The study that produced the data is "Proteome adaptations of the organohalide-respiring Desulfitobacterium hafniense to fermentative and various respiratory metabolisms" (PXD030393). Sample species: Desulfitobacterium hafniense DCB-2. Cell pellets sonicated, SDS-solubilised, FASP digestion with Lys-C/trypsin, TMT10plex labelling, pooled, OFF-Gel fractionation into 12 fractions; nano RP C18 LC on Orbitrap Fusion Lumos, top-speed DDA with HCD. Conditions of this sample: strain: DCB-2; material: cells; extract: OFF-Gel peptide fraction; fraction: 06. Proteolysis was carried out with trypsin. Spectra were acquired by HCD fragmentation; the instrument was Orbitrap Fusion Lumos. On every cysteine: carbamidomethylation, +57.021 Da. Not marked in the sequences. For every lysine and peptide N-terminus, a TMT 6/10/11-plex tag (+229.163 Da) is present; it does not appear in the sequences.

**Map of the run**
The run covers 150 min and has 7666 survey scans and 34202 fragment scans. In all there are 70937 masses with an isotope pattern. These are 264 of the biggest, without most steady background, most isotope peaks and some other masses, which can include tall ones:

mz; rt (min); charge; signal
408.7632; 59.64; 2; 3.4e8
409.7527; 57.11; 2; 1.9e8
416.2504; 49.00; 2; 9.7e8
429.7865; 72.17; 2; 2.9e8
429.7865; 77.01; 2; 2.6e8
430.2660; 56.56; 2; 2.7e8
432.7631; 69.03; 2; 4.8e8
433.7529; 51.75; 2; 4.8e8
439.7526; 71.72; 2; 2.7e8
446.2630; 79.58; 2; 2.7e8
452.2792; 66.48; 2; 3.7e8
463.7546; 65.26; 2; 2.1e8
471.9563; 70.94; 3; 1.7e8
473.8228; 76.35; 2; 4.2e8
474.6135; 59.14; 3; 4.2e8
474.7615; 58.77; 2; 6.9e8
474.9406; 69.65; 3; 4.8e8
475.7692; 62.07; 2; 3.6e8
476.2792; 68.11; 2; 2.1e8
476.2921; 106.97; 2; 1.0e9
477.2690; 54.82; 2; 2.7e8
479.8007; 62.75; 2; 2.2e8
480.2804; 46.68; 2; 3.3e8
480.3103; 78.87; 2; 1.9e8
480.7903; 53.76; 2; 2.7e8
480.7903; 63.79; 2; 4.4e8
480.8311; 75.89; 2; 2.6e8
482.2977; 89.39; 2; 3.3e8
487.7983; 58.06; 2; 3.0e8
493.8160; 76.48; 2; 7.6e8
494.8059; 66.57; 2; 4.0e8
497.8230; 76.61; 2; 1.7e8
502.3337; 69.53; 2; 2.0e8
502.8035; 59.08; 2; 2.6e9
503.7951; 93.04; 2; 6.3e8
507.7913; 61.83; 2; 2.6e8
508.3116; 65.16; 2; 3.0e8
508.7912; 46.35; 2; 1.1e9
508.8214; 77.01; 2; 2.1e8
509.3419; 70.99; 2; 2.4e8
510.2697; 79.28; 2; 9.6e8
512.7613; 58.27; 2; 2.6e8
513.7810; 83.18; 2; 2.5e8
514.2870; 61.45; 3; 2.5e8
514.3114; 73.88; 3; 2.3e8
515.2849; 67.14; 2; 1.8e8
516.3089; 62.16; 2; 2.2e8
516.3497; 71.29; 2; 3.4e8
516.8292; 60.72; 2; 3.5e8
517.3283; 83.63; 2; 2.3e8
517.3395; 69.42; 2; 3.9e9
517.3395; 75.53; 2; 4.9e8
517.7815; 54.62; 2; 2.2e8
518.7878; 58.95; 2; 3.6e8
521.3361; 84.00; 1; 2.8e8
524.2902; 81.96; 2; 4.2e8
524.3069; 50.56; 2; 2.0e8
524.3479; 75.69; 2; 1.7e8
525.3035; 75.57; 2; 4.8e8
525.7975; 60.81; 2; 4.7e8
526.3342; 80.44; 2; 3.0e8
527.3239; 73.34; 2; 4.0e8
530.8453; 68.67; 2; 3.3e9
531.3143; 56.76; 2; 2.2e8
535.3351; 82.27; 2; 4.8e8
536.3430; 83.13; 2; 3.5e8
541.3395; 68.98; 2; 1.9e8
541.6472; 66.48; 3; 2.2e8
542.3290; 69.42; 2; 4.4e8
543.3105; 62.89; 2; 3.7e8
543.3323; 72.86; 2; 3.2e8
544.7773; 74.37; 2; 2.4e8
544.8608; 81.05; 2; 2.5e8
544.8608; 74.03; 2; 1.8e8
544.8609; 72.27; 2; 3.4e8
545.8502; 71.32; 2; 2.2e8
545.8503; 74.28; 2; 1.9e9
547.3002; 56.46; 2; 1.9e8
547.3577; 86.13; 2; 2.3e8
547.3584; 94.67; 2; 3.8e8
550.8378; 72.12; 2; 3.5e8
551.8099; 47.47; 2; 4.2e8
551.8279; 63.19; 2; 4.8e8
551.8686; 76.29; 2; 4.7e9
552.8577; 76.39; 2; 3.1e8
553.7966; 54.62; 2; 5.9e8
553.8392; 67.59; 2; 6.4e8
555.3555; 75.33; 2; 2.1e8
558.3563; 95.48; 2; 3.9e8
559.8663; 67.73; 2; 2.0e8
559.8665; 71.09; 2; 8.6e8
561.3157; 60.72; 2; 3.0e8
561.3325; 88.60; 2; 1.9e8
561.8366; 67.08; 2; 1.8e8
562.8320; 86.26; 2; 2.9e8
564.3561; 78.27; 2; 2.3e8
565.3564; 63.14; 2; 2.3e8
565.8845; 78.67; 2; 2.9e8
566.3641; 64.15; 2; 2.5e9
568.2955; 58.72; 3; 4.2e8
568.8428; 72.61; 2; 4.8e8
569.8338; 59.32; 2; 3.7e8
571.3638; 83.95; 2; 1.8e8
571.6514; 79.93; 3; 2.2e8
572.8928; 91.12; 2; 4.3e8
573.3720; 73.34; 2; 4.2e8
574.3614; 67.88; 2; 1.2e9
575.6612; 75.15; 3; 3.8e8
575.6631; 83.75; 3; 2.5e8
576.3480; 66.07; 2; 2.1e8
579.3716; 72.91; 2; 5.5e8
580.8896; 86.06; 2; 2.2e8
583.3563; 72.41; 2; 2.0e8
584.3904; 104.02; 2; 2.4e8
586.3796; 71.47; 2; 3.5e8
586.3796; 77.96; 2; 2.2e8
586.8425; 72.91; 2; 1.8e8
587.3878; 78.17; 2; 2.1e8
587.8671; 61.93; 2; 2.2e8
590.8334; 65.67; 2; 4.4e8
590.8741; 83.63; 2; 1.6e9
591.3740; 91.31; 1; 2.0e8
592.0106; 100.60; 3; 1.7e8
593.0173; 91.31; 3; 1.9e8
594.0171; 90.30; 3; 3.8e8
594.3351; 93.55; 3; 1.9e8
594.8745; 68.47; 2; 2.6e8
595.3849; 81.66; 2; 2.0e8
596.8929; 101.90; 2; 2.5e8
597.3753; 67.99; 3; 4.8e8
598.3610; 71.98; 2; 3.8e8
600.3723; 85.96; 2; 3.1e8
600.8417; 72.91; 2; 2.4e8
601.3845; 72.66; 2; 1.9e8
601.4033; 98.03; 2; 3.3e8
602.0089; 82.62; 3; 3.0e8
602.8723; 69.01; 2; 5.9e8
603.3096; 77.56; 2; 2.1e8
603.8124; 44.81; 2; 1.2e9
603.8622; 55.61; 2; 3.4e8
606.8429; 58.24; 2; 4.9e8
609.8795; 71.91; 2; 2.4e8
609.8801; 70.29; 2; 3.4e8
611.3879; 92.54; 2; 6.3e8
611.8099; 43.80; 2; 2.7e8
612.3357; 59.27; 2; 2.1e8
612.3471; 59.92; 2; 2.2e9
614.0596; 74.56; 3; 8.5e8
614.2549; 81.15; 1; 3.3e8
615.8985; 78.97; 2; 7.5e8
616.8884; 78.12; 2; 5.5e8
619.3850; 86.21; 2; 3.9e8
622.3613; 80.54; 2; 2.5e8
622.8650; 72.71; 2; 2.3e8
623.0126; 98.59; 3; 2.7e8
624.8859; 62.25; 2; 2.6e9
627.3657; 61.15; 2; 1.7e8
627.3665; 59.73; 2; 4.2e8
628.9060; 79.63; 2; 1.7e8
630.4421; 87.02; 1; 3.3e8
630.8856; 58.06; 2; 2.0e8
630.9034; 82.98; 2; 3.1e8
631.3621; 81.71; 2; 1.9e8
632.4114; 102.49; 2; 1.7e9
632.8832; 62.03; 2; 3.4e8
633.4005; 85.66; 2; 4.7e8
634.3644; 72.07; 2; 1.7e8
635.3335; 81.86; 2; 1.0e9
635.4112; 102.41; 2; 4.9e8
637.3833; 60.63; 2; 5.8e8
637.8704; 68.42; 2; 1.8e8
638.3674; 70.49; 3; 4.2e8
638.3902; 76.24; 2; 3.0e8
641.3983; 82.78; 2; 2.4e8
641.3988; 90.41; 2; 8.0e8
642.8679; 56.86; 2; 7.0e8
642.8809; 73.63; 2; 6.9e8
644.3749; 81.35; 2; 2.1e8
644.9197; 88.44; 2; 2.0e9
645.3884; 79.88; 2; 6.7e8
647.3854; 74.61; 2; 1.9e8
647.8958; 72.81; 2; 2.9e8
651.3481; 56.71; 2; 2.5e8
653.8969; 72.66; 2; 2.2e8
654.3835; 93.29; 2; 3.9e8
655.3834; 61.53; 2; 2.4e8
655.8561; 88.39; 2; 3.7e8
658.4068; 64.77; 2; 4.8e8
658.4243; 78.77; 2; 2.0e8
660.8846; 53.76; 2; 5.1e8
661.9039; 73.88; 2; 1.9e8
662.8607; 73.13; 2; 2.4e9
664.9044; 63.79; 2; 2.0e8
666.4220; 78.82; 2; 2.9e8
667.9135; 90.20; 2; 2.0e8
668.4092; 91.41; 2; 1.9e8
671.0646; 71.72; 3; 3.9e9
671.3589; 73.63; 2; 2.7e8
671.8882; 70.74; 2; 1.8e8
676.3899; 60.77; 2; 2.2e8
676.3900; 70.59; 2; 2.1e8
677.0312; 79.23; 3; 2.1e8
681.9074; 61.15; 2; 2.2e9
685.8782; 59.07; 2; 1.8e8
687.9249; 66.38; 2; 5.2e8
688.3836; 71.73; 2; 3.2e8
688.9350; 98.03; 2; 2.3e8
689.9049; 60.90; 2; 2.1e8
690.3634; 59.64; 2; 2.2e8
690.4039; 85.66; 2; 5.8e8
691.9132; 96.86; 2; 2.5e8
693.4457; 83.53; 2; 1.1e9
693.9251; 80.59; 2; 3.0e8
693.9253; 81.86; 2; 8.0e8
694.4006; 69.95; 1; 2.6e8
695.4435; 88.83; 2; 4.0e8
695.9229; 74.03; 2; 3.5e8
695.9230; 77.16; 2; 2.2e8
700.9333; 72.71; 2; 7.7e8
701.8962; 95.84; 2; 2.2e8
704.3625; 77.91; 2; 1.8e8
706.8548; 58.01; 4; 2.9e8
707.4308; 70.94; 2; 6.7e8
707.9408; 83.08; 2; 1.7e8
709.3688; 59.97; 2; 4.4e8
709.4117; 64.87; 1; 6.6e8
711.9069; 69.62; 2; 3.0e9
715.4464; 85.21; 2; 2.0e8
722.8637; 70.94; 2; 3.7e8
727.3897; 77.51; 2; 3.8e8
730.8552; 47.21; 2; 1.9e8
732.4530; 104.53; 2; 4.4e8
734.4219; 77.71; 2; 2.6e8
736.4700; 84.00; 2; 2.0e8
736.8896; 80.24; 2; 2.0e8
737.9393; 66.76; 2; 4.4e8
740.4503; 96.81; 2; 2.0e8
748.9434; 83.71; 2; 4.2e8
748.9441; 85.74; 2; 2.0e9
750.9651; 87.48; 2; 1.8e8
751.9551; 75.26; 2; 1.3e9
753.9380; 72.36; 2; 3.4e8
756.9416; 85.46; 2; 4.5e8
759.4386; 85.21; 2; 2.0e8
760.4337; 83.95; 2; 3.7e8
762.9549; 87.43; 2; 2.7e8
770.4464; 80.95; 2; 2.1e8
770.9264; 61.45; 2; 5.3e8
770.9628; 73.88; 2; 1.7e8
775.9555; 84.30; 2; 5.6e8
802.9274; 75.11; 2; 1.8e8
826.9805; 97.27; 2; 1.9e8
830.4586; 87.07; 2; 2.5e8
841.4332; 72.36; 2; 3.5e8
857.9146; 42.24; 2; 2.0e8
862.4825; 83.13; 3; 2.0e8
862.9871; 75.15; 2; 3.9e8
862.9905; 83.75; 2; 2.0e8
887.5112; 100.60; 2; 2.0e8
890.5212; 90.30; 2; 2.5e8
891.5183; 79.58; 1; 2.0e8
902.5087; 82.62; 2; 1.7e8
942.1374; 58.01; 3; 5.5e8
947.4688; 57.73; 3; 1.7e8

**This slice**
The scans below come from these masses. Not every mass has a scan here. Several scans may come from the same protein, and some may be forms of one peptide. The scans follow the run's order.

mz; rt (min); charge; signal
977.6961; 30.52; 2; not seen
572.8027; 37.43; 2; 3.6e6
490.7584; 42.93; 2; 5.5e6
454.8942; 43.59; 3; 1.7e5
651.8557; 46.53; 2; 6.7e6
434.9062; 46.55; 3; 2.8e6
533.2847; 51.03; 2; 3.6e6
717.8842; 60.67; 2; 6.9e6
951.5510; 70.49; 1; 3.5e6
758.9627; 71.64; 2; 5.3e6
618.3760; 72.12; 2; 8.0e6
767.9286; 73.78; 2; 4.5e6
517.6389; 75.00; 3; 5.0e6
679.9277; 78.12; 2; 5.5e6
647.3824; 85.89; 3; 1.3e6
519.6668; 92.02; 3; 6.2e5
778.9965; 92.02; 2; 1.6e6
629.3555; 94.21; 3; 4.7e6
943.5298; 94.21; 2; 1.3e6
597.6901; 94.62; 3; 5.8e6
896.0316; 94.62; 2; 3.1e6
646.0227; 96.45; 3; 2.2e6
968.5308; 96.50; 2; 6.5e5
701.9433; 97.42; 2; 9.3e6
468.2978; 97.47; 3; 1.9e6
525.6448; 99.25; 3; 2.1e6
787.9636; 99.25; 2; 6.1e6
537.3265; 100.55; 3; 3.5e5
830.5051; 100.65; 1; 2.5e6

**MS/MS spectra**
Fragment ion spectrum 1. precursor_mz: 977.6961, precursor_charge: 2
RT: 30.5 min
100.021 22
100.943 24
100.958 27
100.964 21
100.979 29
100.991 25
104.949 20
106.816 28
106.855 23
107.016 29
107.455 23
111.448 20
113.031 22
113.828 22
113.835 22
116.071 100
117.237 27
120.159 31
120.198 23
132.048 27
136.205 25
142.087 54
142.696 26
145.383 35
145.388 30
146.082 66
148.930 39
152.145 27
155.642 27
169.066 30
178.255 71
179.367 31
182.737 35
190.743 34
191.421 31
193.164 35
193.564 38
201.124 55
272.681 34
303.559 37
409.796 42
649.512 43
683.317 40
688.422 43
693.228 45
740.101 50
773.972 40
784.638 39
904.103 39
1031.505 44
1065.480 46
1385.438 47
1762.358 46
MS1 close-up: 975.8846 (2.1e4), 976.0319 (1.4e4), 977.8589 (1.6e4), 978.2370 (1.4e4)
Marked peaks: none
Matches: unknown

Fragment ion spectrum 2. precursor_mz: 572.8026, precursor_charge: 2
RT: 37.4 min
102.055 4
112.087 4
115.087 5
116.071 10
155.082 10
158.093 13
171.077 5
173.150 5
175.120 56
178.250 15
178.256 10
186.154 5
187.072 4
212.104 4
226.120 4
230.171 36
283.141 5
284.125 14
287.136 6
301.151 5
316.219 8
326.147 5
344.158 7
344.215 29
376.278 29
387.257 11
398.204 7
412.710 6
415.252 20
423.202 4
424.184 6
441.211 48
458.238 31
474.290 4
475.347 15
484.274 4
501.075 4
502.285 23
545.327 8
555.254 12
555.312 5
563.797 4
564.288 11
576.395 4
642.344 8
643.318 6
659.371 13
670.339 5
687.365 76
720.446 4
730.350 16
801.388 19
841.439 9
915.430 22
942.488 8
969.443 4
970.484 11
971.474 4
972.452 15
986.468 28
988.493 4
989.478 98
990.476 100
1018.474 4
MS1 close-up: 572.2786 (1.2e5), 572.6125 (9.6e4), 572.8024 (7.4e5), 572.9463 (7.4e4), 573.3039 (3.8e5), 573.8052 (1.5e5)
Marked peaks:
ion	m/z
y(1) +R	175.120
y(4) +PGE	458.238
y(6) +AN	643.318
y(7) +S	730.350
y(8) +A	801.388
b(1) +N	344.215
b(2) +A	415.252
b(3) +S	502.285
b(5) +AN	687.365
b(7) +PG	841.439
b(8) +E	970.484
y(1)-NH3	158.093
y(2)-NH3	287.136
y(3)-NH3	344.158
y(4)-NH3	441.211
y(5)-NH3	555.254
b(3)-H2O	484.274
b(4)-H2O	555.312
b(5)-NH3	670.339
a(1)	316.219
a(2)	387.257
a(3)	474.290
a(5)	659.371
a(8)	942.488
precursor-H2O²⁺	563.797
precursor-NH3²⁺	564.288
internal PG	155.082
internal GE	187.072
internal NP	212.104
internal ANP	283.141
internal PGE	284.125
immonium E	102.055
immonium R-NH3	112.087
cleaved tag	230.171
Matches: {"NASANPGER": "almost certain, 99%"}

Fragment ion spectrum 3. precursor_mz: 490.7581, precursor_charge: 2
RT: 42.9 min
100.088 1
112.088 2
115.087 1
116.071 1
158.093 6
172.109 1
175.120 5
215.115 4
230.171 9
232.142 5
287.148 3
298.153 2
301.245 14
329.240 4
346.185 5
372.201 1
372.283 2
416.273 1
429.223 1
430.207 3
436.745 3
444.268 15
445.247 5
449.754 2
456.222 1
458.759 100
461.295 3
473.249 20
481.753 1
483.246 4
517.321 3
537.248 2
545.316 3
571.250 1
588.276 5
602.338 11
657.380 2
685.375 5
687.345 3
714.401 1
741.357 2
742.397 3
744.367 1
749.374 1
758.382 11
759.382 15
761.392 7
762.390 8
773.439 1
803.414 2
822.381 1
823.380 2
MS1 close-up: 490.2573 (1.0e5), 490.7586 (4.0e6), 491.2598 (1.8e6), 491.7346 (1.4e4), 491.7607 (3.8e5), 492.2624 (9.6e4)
Marked peaks:
ion	m/z
y(1) +R	175.120
y(2) +G	232.142
y(5) +TGM(+15.99)	537.248
b(1) +V	329.240
b(2) +D	444.268
b(3) +T	545.316
b(4) +G	602.338
b(5) +M(+15.99)	749.374
y(1)-NH3	158.093
y(2)-NH3	215.115
y(4)-CH4SO	372.201
y(5)-CH4SO	473.249
y(6)-CH4SO	588.276
b(5)-CH4SO	685.375
b(6)-CH4SO	742.397
a(1)	301.245
a(2)	416.273
a(3)	517.321
precursor-CH4SO²⁺	458.759
precursor-H2O²⁺	481.753
immonium R-NH3	112.088
cleaved tag	230.171
Matches: {"VDTGM(+15.99)GR": "almost certain, 99%"}

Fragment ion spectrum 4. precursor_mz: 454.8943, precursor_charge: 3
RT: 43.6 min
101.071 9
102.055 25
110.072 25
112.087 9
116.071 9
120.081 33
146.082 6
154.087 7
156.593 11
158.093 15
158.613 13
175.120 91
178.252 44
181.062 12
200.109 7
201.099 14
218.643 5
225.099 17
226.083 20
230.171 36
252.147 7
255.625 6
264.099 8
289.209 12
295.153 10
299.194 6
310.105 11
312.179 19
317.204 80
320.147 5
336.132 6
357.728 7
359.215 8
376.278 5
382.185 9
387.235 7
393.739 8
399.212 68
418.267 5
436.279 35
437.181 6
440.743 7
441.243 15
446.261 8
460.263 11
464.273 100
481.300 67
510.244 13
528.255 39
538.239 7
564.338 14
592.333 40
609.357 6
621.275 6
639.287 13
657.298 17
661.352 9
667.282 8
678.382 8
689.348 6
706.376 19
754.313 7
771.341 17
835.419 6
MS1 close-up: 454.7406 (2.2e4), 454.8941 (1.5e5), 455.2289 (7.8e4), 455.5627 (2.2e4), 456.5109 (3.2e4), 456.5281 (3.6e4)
Marked peaks:
ion	m/z
y(1) +R	175.120
y(2) +H	312.179
y(2)²⁺	156.593
y(3) +S	399.212
y(3)²⁺	200.109
y(4) +E	528.255
y(5) +E	657.298
y(6) +N	771.341
b(1) +S	317.204
b(2) +F	464.273
b(3) +Q	592.333
b(4) +N	706.376
b(5) +E	835.419
y(1)-NH3	158.093
y(2)-NH3	295.153
y(3)-NH3	382.185
y(4)-H2O	510.244
y(4)-H2O²⁺	255.625
y(5)-H2O	639.287
y(5)-H2O²⁺	320.147
y(6)-NH3	754.313
b(2)-H2O	446.261
b(4)-NH3	689.348
a(1)	289.209
a(2)	436.279
a(3)	564.338
a(4)	678.382
internal SH	225.099
immonium Q	101.071
immonium E	102.055
immonium H	110.072
immonium R-NH3	112.087
immonium F	120.081
cleaved tag	230.171
Matches: {"SFQNEESHR": "almost certain, 99%"}

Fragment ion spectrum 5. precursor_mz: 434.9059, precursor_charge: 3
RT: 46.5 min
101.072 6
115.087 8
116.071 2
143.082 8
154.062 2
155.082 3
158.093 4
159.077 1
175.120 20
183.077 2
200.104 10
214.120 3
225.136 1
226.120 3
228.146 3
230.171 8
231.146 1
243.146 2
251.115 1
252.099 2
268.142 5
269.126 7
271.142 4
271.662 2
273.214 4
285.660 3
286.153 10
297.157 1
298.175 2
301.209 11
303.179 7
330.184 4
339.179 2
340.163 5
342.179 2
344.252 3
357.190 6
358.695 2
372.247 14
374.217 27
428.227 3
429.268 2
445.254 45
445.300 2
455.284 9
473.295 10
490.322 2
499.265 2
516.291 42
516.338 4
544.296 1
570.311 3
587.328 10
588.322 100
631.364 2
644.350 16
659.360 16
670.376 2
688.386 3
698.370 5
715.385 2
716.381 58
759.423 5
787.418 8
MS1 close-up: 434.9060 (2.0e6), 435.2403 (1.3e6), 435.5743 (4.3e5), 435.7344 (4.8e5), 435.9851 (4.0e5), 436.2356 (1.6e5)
Marked peaks:
ion	m/z
y(1) +R	175.120
y(2) +Q	303.179
y(3) +A	374.217
y(4) +A	445.254
y(5) +A	516.291
y(6) +A	587.328
y(7) +G	644.350
y(8) +A	715.385
b(1) +A	301.209
b(2) +A	372.247
b(3) +T	473.295
b(4) +D	588.322
b(5) +A	659.360
b(6) +G	716.381
b(7) +A	787.418
y(1)-NH3	158.093
y(2)-NH3	286.153
y(3)-NH3	357.190
y(4)-NH3	428.227
y(5)-NH3	499.265
b(3)-H2O	455.284
b(4)-H2O	570.311
b(6)-H2O	698.370
a(1)	273.214
a(2)	344.252
a(3)	445.300
a(5)	631.364
a(6)	688.386
a(7)	759.423
internal AA-CO	115.087
internal AA	143.082
internal AQ	200.104
internal AAA	214.120
internal AAQ	271.142
internal AAAQ	342.179
immonium Q	101.072
cleaved tag	230.171
Matches: {"AATDAGAAAAQR": "almost certain, 99%"}

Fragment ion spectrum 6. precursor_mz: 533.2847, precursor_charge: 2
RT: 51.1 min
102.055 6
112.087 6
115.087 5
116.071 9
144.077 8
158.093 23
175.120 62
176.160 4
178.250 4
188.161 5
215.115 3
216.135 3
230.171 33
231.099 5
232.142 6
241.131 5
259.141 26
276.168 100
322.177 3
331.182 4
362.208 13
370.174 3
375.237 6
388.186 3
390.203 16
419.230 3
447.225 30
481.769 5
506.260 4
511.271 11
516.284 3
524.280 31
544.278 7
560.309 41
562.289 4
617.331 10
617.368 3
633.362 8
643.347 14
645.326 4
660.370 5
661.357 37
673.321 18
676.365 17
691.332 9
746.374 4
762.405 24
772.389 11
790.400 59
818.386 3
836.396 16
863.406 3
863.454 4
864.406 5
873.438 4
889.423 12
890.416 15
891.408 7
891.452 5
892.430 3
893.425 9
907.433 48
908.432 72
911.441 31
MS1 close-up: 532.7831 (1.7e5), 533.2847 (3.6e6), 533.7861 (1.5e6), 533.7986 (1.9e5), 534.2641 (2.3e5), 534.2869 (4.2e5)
Marked peaks:
ion	m/z
y(1) +R	175.120
y(2) +T	276.168
y(4) +TE	506.260
y(6) +GL	676.365
b(1) +C	390.203
b(2) +G	447.225
b(3) +L	560.309
b(4) +T	661.357
b(5) +E	790.400
b(6) +T	891.452
y(1)-NH3	158.093
y(2)-NH3	259.141
y(3)-NH3	388.186
b(4)-H2O	643.347
b(5)-H2O	772.389
b(6)-H2O	873.438
a(1)	362.208
a(2)	419.230
a(4)	633.362
a(5)	762.405
a(6)	863.454
precursor-H2O²⁺	524.280
internal TE	231.099
immonium E	102.055
immonium R-NH3	112.087
cleaved tag	230.171
Matches: {"CGLTETR": "almost certain, 99%"}

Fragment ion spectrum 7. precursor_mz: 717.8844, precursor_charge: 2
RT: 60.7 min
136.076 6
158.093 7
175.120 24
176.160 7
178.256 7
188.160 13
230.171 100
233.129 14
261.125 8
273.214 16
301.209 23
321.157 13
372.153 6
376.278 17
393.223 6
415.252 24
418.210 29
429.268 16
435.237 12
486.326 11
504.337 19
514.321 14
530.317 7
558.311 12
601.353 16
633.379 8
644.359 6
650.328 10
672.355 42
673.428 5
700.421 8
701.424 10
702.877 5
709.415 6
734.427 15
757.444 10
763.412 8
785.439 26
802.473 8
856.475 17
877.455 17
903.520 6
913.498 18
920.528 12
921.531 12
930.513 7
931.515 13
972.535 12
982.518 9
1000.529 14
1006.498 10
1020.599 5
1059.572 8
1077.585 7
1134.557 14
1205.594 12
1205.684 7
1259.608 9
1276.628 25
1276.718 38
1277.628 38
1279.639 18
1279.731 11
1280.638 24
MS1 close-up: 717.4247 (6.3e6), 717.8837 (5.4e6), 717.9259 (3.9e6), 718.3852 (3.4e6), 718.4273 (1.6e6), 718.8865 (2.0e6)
Marked peaks:
ion	m/z
y(1) +R	175.120
y(3) +PY	435.237
y(6) +AGS	650.328
y(7) +L	763.412
y(8) +N	877.455
y(9) +E	1006.498
y(10) +Q	1134.557
b(1) +A	301.209
b(2) +Q	429.268
b(3) +E	558.311
b(4) +N	672.355
b(5) +L	785.439
b(6) +A	856.475
b(7) +G	913.498
b(8) +S	1000.529
y(1)-NH3	158.093
y(2)-NH3	321.157
y(3)-NH3	418.210
b(8)-H2O	982.518
a(1)	273.214
a(3)	530.317
a(4)	644.359
a(5)	757.444
a(8)	972.535
internal QEN	372.153
immonium Y	136.076
cleaved tag	230.171
Matches: {"AQENLAGSPYR": "almost certain, 99%"}

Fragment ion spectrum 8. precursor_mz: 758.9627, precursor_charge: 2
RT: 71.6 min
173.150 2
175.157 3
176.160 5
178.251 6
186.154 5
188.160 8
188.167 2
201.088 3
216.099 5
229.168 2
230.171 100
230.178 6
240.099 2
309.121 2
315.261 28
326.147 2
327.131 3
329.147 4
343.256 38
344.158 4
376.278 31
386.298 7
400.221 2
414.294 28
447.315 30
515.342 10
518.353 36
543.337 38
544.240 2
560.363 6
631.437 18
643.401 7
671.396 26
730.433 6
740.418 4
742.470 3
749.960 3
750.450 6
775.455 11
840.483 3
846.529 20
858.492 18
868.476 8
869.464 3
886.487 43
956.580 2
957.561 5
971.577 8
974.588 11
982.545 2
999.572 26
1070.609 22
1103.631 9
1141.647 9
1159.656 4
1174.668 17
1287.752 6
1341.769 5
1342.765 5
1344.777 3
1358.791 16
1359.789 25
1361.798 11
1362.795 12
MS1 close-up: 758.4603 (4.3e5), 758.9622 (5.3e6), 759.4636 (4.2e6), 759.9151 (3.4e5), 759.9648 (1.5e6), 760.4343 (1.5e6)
Marked peaks:
ion	m/z
y(1) +K	376.278
y(2) +A	447.315
y(3) +A	518.353
y(4) +I	631.437
y(6) +SQ	846.529
y(7) +Q	974.588
y(8) +E	1103.631
y(9) +A	1174.668
b(1) +L	343.256
b(2) +A	414.294
b(3) +E	543.337
b(4) +Q	671.396
b(6) +SQ	886.487
b(7) +I	999.572
b(8) +A	1070.609
b(9) +A	1141.647
y(5)-NH3	742.470
y(7)-H2O	956.580
y(7)-NH3	957.561
b(5)-H2O	740.418
b(6)-H2O	868.476
b(6)-NH3	869.464
b(7)-NH3	982.545
a(1)	315.261
a(2)	386.298
a(3)	515.342
a(4)	643.401
a(6)	858.492
a(7)	971.577
precursor-H2O²⁺	749.960
precursor-NH3²⁺	750.450
internal AE	201.088
internal QS	216.099
internal QSQ-H2O	326.147
internal AEQ	329.147
internal QSQ	344.158
internal SQIA	400.221
cleaved tag	230.171
Matches: {"LAEQSQIAAK": "almost certain, 99%"}

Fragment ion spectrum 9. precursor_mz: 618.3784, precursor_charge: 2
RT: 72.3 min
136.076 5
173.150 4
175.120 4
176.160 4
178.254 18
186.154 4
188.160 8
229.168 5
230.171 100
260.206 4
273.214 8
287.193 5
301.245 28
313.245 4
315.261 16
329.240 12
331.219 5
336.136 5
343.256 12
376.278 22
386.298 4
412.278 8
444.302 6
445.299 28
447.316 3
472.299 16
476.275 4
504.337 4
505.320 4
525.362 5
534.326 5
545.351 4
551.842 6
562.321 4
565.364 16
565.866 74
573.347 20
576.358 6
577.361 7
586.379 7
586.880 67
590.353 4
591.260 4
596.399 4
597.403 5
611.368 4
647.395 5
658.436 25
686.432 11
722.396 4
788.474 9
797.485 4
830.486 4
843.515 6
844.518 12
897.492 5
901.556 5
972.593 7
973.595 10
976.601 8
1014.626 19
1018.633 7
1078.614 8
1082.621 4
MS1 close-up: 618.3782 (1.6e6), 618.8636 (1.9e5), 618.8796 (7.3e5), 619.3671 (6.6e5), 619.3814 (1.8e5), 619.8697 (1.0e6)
Marked peaks:
ion	m/z
y(1) +K	376.278
y(2) +E	505.320
y(3) +A	576.358
y(4) +A	647.395
b(1) +V	329.240
b(2) +M(+15.99)	476.275
y(6)-CH4SO	843.515
b(2)-CH4SO	412.278
b(3)-CH4SO	525.362
b(4)-CH4SO	596.399
a(1)	301.245
precursor-CH4SO²⁺	586.379
cleaved tag	230.171
Matches: {"VM(+15.99)LAAEK": "highly likely, 90%"}

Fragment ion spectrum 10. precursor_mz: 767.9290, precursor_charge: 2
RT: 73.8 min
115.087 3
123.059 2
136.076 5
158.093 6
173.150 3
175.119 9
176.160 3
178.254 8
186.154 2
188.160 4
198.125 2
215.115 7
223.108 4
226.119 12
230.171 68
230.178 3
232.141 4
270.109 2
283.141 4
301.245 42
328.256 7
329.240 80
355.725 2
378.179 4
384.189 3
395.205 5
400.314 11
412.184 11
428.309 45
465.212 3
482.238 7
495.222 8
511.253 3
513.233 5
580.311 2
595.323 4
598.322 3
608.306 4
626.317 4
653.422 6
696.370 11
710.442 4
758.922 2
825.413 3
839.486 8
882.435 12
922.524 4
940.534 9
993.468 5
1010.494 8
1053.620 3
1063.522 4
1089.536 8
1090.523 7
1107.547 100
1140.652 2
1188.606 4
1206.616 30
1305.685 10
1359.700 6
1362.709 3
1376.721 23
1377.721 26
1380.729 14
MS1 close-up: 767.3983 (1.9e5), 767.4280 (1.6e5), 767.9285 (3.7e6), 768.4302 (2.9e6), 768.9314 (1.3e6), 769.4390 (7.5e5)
Marked peaks:
ion	m/z
y(1) +R	175.119
y(2) +G	232.141
y(3) +Y	395.205
y(4) +S	482.238
y(5) +I	595.323
y(6) +T	696.370
y(7) +E	825.413
y(8) +G	882.435
y(9) +Q	1010.494
y(10) +P	1107.547
y(11) +V	1206.616
b(1) +V	329.240
b(2) +V	428.309
b(4) +PQ	653.422
b(5) +G	710.442
b(6) +E	839.486
b(7) +T	940.534
b(8) +I	1053.620
b(9) +S	1140.652
y(1)-NH3	158.093
y(2)-NH3	215.115
y(3)-NH3	378.179
y(4)-NH3	465.212
y(9)-NH3	993.468
y(10)-H2O	1089.536
y(10)-NH3	1090.523
y(11)-H2O	1188.606
b(7)-H2O	922.524
a(1)	301.245
a(2)	400.314
precursor-H2O²⁺	758.922
internal PQ-CO	198.125
internal PQ	226.119
internal PQG	283.141
internal PQGE	412.184
internal PQGET	513.233
internal PQGETI	626.317
immonium Y	136.076
cleaved tag	230.171
Matches: {"VVPQGETISYGR": "almost certain, 99%"}

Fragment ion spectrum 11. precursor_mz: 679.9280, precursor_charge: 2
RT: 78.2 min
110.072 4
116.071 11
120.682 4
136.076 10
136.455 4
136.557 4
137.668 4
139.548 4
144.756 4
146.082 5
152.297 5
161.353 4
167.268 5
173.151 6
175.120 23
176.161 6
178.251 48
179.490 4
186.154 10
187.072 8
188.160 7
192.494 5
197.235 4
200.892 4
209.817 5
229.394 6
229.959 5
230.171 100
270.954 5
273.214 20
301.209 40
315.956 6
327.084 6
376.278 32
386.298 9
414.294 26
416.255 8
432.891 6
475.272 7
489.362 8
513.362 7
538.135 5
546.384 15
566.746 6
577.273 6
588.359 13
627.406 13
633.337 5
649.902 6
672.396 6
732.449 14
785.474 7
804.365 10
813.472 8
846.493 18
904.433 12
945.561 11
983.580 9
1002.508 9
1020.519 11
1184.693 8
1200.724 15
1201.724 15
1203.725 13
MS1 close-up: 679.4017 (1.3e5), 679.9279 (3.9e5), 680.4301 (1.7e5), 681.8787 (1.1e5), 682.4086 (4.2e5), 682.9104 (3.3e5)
Marked peaks:
ion	m/z
y(1) +K	376.278
y(2) +L	489.362
y(3) +G	546.384
y(5) +GE	732.449
y(6) +N	846.493
y(7) +V	945.561
b(1) +A	301.209
b(2) +L	414.294
b(3) +V	513.362
b(4) +N	627.406
b(6) +GE	813.472
b(8) +GL	983.580
a(1)	273.214
a(2)	386.298
a(6)	785.474
cleaved tag	230.171
Matches: {"ALVNGEGLK": "almost certain, 99%"}

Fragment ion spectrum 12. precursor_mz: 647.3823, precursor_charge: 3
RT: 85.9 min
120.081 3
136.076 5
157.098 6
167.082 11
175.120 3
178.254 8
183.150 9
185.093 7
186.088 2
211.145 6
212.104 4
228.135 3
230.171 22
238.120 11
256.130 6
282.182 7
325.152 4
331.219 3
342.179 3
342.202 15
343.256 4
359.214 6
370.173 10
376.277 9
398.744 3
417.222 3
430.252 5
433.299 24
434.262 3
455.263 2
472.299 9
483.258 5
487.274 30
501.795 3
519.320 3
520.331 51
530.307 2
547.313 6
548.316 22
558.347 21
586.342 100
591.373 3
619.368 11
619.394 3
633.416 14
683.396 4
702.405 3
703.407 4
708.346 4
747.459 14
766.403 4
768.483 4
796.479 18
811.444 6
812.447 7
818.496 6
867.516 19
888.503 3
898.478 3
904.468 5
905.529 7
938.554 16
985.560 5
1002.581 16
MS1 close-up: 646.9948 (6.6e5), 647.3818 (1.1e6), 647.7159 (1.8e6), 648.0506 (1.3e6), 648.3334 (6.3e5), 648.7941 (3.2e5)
Marked peaks:
ion	m/z
y(1) +K	376.277
y(2) +G	433.299
y(3) +S	520.331
y(4) +L	633.416
y(5) +N	747.459
y(6) +A	818.496
y(7) +S	905.529
y(8) +P	1002.581
y(8)²⁺	501.795
b(1) +E	359.214
b(2) +A	430.252
b(3) +G	487.274
b(4) +V	586.342
b(5) +P	683.396
b(6) +I	796.479
b(7) +A	867.516
b(8) +A	938.554
y(7)-NH3	888.503
y(8)-NH3	985.560
a(1)	331.219
a(4)	558.347
a(6)	768.483
internal GV	157.098
internal PS-H2O	167.082
internal PI-CO	183.150
internal PS	185.093
internal AN	186.088
internal PI	211.145
internal NL	228.135
internal APS-H2O	238.120
internal APS	256.130
internal PIA	282.182
internal PSAN	370.173
internal PSANL	483.258
cleaved tag	230.171
Matches: {"EAGVPIAAPSANLSGK": "almost certain, 99%"}

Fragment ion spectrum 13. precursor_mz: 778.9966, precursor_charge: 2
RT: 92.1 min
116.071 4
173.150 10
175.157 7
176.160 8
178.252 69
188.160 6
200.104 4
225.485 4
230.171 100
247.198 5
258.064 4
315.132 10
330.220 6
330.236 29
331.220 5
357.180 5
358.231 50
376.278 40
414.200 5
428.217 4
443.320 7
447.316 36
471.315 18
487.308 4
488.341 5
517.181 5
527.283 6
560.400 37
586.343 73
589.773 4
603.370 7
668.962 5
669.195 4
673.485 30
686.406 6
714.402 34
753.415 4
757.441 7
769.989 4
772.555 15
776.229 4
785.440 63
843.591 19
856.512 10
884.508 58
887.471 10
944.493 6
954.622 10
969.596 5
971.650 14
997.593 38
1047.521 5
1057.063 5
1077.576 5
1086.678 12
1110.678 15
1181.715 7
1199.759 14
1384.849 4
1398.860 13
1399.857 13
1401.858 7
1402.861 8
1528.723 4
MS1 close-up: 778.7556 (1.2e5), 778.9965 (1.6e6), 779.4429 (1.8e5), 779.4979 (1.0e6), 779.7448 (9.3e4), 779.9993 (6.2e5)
Marked peaks:
ion	m/z
y(1) +K	376.278
y(2) +A	447.316
y(3) +L	560.400
y(4) +I	673.485
y(5) +V	772.555
y(6) +A	843.591
y(7) +Q	971.650
y(8) +D	1086.678
y(9) +L	1199.759
b(1) +Q	358.231
b(2) +L	471.315
b(3) +D	586.343
b(4) +Q	714.402
b(5) +A	785.440
b(6) +V	884.508
b(7) +I	997.593
b(8) +L	1110.678
b(9) +A	1181.715
y(7)-NH3	954.622
a(1)	330.236
a(2)	443.320
a(4)	686.406
a(5)	757.441
a(6)	856.512
a(7)	969.596
precursor-H2O²⁺	769.989
internal QA	200.104
internal DQA	315.132
internal LDQ	357.180
internal DQAV	414.200
internal LDQA	428.217
cleaved tag	230.171
Matches: {"QLDQAVILAK": "almost certain, 99%"}

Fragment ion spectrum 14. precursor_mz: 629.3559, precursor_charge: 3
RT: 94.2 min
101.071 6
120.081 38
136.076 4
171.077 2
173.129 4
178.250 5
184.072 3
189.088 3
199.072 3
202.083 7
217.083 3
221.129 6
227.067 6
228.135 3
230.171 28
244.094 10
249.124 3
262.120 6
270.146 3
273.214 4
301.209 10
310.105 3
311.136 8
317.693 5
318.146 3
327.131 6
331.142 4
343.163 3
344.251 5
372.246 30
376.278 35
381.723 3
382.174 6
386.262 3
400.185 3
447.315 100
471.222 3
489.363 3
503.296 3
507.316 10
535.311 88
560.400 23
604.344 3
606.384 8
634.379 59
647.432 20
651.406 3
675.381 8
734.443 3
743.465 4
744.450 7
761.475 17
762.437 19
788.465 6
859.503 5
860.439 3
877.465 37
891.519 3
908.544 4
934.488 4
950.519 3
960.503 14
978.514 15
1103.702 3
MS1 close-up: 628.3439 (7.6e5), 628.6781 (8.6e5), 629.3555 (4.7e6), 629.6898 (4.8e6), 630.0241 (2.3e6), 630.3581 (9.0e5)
Marked peaks:
ion	m/z
y(1) +K	376.278
y(2) +A	447.315
y(3) +I	560.400
y(4) +S	647.432
y(5) +N	761.475
y(6) +F	908.544
b(1) +A	301.209
b(2) +A	372.246
b(3) +Y	535.311
b(4) +V	634.379
b(5) +Q	762.437
b(6) +D	877.465
b(7) +T	978.514
y(5)-H2O	743.465
y(5)-NH3	744.450
y(6)-NH3	891.519
b(6)-NH3	860.439
b(7)-H2O	960.503
a(1)	273.214
a(2)	344.251
a(3)	507.316
a(4)	606.384
a(5)	734.443
a(7)	950.519
internal NS-H2O	184.072
internal DT-CO	189.088
internal DT-H2O	199.072
internal NS	202.083
internal DT	217.083
internal TF-CO	221.129
internal VQ	228.135
internal QD	244.094
internal TF	249.124
internal FN	262.120
internal VQD	343.163
immonium Q	101.071
immonium F	120.081
immonium Y	136.076
cleaved tag	230.171
Matches: {"AAYVQDTFNSIAK": "almost certain, 99%"}

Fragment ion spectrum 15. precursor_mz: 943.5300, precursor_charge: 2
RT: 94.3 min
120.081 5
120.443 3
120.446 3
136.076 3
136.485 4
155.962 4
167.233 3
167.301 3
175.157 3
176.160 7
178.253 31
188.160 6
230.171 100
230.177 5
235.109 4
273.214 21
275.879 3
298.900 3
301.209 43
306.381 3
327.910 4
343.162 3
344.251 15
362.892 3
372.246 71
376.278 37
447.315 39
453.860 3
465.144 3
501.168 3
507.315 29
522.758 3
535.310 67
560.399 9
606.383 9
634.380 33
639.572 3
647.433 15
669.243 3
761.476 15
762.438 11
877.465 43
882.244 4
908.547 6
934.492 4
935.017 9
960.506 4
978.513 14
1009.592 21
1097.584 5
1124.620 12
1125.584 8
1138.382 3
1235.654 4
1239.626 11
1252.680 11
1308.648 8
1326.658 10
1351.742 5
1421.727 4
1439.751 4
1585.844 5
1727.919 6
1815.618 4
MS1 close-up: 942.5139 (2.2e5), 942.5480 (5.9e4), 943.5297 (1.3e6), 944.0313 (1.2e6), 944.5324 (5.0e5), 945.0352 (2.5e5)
The same neutral mass as scan 14, in a different charge state and at about the same time. Recurring here: scan 14's b(6), b(7), y(1), y(2), y(3), y(4), y(5) and y(6).
Marked peaks:
ion	m/z
y(1) +K	376.278
y(2) +A	447.315
y(3) +I	560.399
y(4) +S	647.433
y(5) +N	761.476
y(6) +F	908.547
y(7) +T	1009.592
y(8) +D	1124.620
y(9) +Q	1252.680
y(10) +V	1351.742
y(12) +AY	1585.844
b(1) +A	301.209
b(2) +A	372.246
b(3) +Y	535.310
b(4) +V	634.380
b(5) +Q	762.438
b(6) +D	877.465
b(7) +T	978.513
b(8) +F	1125.584
b(9) +N	1239.626
b(10) +S	1326.658
b(11) +I	1439.751
y(9)-NH3	1235.654
b(7)-H2O	960.506
b(10)-H2O	1308.648
b(11)-H2O	1421.727
a(1)	273.214
a(2)	344.251
a(3)	507.315
a(4)	606.383
a(8)	1097.584
precursor-NH3²⁺	935.017
internal AY	235.109
internal VQD	343.162
immonium F	120.081
immonium Y	136.076
cleaved tag	230.171
Matches: {"AAYVQDTFNSIAK": "almost certain, 99%"}

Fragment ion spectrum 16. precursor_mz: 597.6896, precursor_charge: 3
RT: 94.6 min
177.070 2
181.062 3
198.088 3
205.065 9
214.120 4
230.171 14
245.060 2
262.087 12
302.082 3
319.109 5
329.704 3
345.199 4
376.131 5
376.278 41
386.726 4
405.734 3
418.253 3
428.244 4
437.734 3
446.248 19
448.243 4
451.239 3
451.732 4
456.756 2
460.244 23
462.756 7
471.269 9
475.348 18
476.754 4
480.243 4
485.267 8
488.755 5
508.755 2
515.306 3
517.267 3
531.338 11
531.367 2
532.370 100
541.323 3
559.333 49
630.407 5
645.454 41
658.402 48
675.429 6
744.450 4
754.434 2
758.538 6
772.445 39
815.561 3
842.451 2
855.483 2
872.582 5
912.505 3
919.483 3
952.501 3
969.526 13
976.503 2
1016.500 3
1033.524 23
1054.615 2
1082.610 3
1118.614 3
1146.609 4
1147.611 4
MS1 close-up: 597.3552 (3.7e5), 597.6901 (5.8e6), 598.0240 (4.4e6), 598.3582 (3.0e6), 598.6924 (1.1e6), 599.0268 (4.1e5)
Marked peaks:
ion	m/z
y(1) +K	376.278
y(2) +V	475.348
y(3) +G	532.370
y(4) +L	645.454
y(5) +L	758.538
y(6) +G	815.561
y(7) +G	872.582
b(1) +D	345.199
b(2) +T	446.248
b(3) +I	559.333
b(4) +V	658.402
b(5) +N	772.445
b(6) +M(+15.99)	919.483
b(7) +G	976.503
b(8) +G	1033.524
b(9) +L	1146.609
b(3)-H2O	541.323
b(5)-H2O	754.434
b(6)-CH4SO	855.483
b(7)-CH4SO	912.505
b(8)-CH4SO	969.526
b(8)-NH3	1016.500
b(9)-CH4SO	1082.610
a(2)	418.253
a(3)	531.338
a(4)	630.407
a(5)	744.450
a(9)	1118.614
internal M(+15.99)G-CO	177.070
internal M(+15.99)G	205.065
internal VN	214.120
internal NM(+15.99)	262.087
internal NM(+15.99)G	319.109
internal NM(+15.99)GG	376.131
cleaved tag	230.171
b(9) 13C	1147.611
Matches: {"DTIVNM(+15.99)GGLLGVK": "almost certain, 99%"}

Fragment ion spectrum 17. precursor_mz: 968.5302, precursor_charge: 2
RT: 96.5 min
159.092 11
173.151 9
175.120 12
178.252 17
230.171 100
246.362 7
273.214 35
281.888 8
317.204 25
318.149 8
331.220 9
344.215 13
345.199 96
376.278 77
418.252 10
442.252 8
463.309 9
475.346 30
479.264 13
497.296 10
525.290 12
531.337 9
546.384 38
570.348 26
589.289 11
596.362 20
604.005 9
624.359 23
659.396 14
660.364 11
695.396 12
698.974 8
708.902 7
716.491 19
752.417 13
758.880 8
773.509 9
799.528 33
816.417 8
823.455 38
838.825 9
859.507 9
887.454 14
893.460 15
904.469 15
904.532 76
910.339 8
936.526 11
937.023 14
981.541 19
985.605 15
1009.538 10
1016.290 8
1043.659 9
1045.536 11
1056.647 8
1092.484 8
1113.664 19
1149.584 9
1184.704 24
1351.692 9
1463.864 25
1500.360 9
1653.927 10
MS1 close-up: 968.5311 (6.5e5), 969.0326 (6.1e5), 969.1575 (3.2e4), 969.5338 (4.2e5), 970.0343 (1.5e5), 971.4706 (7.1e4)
Marked peaks:
ion	m/z
y(1) +K	376.278
y(2) +V	475.346
y(3) +A	546.384
y(5) +GL	716.491
b(1) +D	345.199
b(2) +P	442.252
b(3) +M(+15.99)	589.289
b(6) +VAG	816.417
b(7) +A	887.454
y(6)-CH4SO	799.528
y(7)-CH4SO	985.605
y(8)-CH4SO	1056.647
y(9)-CH4SO	1113.664
y(10)-CH4SO	1184.704
b(3)-CH4SO	525.290
b(4)-CH4SO	624.359
b(5)-CH4SO	695.396
b(6)-CH4SO	752.417
b(7)-CH4SO	823.455
b(8)-CH4SO	1009.538
a(1)	317.204
precursor-CH4SO²⁺	936.526
internal M(+15.99)VA	318.149
immonium W	159.092
cleaved tag	230.171
precursor-CH4SO²⁺ 13C	937.023
Matches: {"DPM(+15.99)VAGAWM(+15.99)GLAVK": "almost certain, 99%"}

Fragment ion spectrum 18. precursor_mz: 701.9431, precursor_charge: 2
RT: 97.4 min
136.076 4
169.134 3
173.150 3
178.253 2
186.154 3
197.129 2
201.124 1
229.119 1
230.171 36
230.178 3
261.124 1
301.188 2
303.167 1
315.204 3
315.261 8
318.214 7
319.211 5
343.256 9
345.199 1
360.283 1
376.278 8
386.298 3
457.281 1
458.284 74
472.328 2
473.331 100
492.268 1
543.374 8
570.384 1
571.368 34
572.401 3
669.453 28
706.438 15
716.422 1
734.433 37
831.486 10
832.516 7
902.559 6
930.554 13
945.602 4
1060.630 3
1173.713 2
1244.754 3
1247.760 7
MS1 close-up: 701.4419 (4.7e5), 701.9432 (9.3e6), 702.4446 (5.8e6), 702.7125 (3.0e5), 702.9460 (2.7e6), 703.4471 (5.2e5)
Marked peaks:
ion	m/z
y(1) +K	376.278
y(2) +P	473.331
y(3) +V	572.401
y(4) +P	669.453
y(5) +Y	832.516
y(6) +L	945.602
y(7) +D	1060.630
b(1) +L	343.256
b(2) +D	458.284
b(3) +L	571.368
b(4) +Y	734.433
b(5) +P	831.486
b(6) +V	930.554
b(4)-H2O	716.422
a(1)	315.261
a(3)	543.374
a(4)	706.438
a(6)	902.559
internal PV-CO	169.134
internal PV	197.129
internal DL-CO	201.124
internal DL	229.119
internal YP	261.124
immonium Y	136.076
cleaved tag	230.171
Matches: {"LDLYPVPK": "almost certain, 99%"}

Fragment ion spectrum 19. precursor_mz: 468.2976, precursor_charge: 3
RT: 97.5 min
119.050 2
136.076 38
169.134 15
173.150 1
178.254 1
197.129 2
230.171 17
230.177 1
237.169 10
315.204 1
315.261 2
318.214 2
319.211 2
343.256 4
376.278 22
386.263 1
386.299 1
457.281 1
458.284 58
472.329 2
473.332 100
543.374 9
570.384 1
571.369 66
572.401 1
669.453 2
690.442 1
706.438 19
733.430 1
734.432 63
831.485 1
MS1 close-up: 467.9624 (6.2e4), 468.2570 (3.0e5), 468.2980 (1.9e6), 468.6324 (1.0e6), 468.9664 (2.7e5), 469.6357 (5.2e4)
Same neutral mass as scan 18, in a different charge state and at about the same time. Shared peaks include that scan's b(2), b(3), b(4), b(5), y(1), y(2), y(3) and y(4).
Marked peaks:
ion	m/z
y(1) +K	376.278
y(2) +P	473.332
y(2)²⁺	237.169
y(3) +V	572.401
y(4) +P	669.453
b(1) +L	343.256
b(2) +D	458.284
b(3) +L	571.369
b(4) +Y	734.432
b(5) +P	831.485
a(1)	315.261
a(3)	543.374
a(4)	706.438
internal PV-CO	169.134
internal PV	197.129
immonium Y	136.076
cleaved tag	230.171
Matches: {"LDLYPVPK": "almost certain, 99%"}

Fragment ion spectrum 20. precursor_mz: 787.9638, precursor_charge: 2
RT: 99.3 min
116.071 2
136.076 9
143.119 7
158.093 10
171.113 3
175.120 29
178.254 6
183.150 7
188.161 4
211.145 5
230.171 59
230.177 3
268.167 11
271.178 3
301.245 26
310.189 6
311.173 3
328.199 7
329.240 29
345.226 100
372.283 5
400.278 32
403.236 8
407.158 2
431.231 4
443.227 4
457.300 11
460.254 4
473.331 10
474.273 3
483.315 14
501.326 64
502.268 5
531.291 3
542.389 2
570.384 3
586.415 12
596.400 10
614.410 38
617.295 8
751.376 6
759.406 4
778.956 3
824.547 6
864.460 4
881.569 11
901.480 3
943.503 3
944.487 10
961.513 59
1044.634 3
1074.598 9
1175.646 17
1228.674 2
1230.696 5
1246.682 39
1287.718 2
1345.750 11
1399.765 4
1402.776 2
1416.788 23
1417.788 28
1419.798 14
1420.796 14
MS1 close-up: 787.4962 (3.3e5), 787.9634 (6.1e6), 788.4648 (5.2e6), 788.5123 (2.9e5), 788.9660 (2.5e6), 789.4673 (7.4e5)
Marked peaks:
ion	m/z
y(1) +R	175.120
y(3) +GL	345.226
y(4) +D	460.254
y(5) +A	531.291
y(7) +GY	751.376
y(8) +L	864.460
y(9) +P	961.513
y(10) +I	1074.598
y(11) +T	1175.646
y(12) +A	1246.682
b(1) +V	329.240
b(2) +A	400.278
b(3) +T	501.326
b(4) +I	614.410
b(6) +PL	824.547
b(7) +G	881.569
b(8) +Y	1044.634
b(10) +AD	1230.696
b(11) +G	1287.718
y(1)-NH3	158.093
y(2)-NH3	271.178
y(3)-NH3	328.199
y(4)-NH3	443.227
y(9)-H2O	943.503
y(9)-NH3	944.487
y(12)-H2O	1228.674
b(3)-H2O	483.315
b(4)-H2O	596.400
a(1)	301.245
a(2)	372.283
a(3)	473.331
a(4)	586.415
precursor-H2O²⁺	778.956
internal LG-CO	143.119
internal LG	171.113
internal IP-CO	183.150
internal IP	211.145
internal PLG	268.167
internal GYAD	407.158
internal PLGY	431.231
internal PLGYA	502.268
internal PLGYAD	617.295
immonium Y	136.076
cleaved tag	230.171
Matches: {"VATIPLGYADGLR": "almost certain, 99%"}

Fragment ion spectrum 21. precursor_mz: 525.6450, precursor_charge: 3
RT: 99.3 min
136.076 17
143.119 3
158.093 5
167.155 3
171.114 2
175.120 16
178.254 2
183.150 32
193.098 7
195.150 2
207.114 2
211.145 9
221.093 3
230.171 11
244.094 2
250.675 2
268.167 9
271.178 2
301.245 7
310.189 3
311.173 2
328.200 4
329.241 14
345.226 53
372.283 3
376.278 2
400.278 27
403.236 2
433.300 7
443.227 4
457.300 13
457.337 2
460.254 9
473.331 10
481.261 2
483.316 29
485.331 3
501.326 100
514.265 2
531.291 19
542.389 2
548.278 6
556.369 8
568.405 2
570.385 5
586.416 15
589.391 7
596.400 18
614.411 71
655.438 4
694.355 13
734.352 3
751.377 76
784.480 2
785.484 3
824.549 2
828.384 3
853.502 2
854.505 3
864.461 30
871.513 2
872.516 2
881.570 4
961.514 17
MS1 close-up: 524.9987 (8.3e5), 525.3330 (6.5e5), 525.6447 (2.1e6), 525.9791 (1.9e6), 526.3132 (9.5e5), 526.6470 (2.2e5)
Same neutral mass as scan 20, at another charge and at about the same time. The peaks in common include that scan's b(7), y(1), y(3), y(4), y(5), y(7), y(8) and y(9).
Marked peaks:
ion	m/z
y(1) +R	175.120
y(3) +GL	345.226
y(4) +D	460.254
y(5) +A	531.291
y(6) +Y	694.355
y(7) +G	751.377
y(8) +L	864.461
y(9) +P	961.514
y(9)²⁺	481.261
b(1) +V	329.241
b(2) +A	400.278
b(3) +T	501.326
b(4) +I	614.411
b(6) +PL	824.549
b(7) +G	881.570
y(1)-NH3	158.093
y(2)-NH3	271.178
y(3)-NH3	328.200
y(4)-NH3	443.227
y(5)-NH3	514.265
y(7)-NH3	734.352
b(3)-H2O	483.316
b(4)-H2O	596.400
a(1)	301.245
a(2)	372.283
a(3)	473.331
a(4)	586.416
internal LG-CO	143.119
internal LG	171.114
internal IP-CO	183.150
internal GY-CO	193.098
internal IP	211.145
internal GY	221.093
internal ADG	244.094
internal PLG	268.167
immonium Y	136.076
cleaved tag	230.171
Matches: {"VATIPLGYADGLR": "almost certain, 99%"}
Probable co-eluting peptide: LAAAVESIGVGK, 3+, precursor 525.00. Ions: y(1) 376.278, y(2) 433.300, b(3) 485.331, b(4) 556.369, y(4) 589.391, b(5) 655.438, b(6) 784.480, b(7) 871.513

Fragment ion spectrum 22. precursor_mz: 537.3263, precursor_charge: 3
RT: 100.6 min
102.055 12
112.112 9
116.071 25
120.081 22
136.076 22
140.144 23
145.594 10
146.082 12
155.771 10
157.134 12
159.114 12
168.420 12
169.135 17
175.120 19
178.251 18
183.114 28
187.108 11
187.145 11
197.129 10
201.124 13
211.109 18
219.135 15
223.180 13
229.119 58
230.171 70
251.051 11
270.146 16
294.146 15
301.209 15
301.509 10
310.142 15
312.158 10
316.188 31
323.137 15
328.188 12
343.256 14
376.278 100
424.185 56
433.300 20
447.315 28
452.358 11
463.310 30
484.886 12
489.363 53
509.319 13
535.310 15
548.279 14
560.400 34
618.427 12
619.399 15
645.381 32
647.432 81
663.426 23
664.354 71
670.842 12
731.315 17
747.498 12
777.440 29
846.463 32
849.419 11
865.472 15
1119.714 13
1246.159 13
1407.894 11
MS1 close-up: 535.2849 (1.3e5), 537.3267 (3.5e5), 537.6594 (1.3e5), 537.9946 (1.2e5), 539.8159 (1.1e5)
Marked peaks:
ion	m/z
y(1) +K	376.278
y(2) +L	489.363
y(3) +A	560.400
y(4) +S	647.432
b(1) +A	301.209
b(3) +FS	535.310
b(4) +E	664.354
b(5) +L	777.440
b(6)-H2O	846.463
immonium E	102.055
immonium F	120.081
cleaved tag	230.171
Matches: {"AFSELSVSALK": "almost certain, 99%"}

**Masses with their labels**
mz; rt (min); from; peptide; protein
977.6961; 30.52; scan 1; unknown; -
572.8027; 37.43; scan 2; NASANPGER; Uncharacterized protein (B8G0P6)
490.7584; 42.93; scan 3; VDTGM(+15.99)GR; Alanine racemase (B8G280)
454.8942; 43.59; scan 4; SFQNEESHR; Aminotransferase (B8G247)
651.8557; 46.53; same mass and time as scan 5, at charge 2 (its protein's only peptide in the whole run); AATDAGAAAAQR; Microcompartments protein (B8G1Q1) (rests on one peptide)
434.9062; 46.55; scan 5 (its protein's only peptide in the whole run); AATDAGAAAAQR; Microcompartments protein (B8G1Q1) (rests on one peptide)
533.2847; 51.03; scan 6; CGLTETR; menG
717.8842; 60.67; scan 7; AQENLAGSPYR; menG
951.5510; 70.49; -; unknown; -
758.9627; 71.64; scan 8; LAEQSQIAAK; Methyl-accepting chemotaxis sensory transducer with Cache sensor (B8FY43)
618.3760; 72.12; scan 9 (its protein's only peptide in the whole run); VM(+15.99)LAAEK; Transcriptional regulator, BadM/Rrf2 family (B8FWZ5) (rests on one peptide)
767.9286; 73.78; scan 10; VVPQGETISYGR; Alanine racemase (B8G280)
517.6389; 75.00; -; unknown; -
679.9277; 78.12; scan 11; ALVNGEGLK; gpmI
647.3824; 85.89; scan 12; EAGVPIAAPSANLSGK; Threonylcarbamoyl-AMP synthase (B8FZ74)
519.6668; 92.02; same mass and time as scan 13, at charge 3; QLDQAVILAK; Alanine racemase (B8G280)
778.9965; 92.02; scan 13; QLDQAVILAK; Alanine racemase (B8G280)
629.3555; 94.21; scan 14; AAYVQDTFNSIAK; menG
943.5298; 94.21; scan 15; AAYVQDTFNSIAK; menG
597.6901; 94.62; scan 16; DTIVNM(+15.99)GGLLGVK; tnaA
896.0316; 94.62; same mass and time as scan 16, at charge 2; DTIVNM(+15.99)GGLLGVK; tnaA
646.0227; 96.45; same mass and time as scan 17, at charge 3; DPM(+15.99)VAGAWM(+15.99)GLAVK; Uncharacterized protein (B8G0P6)
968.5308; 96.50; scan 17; DPM(+15.99)VAGAWM(+15.99)GLAVK; Uncharacterized protein (B8G0P6)
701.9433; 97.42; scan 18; LDLYPVPK; Nitrate reductase gamma subunit (B8G0P7)
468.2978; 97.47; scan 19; LDLYPVPK; Nitrate reductase gamma subunit (B8G0P7)
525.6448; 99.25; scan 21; VATIPLGYADGLR; Alanine racemase (B8G280)
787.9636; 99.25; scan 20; VATIPLGYADGLR; Alanine racemase (B8G280)
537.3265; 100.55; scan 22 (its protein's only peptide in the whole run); AFSELSVSALK; YoaS (B8FUH6) (rests on one peptide)
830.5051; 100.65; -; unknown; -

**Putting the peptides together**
- Scans 2 and 17: 2 peptides of Uncharacterized protein (Dhaf_0247, B8G0P6). These scans cover residues 290-303 and 370-378 of its 489 residues.
- Scans 3, 10, 13, 20 and 21: 4 peptides of Alanine racemase (Dhaf_1342, B8G280). These scans cover residues 104-113, 128-134, 253-264 and 274-286 of its 370 residues.
- Scans 6, 7, 14 and 15: 3 peptides of Demethylmenaquinone methyltransferase (menG, Q24W96). These scans cover residues 23-35, 105-115 and 229-235 of its 253 residues.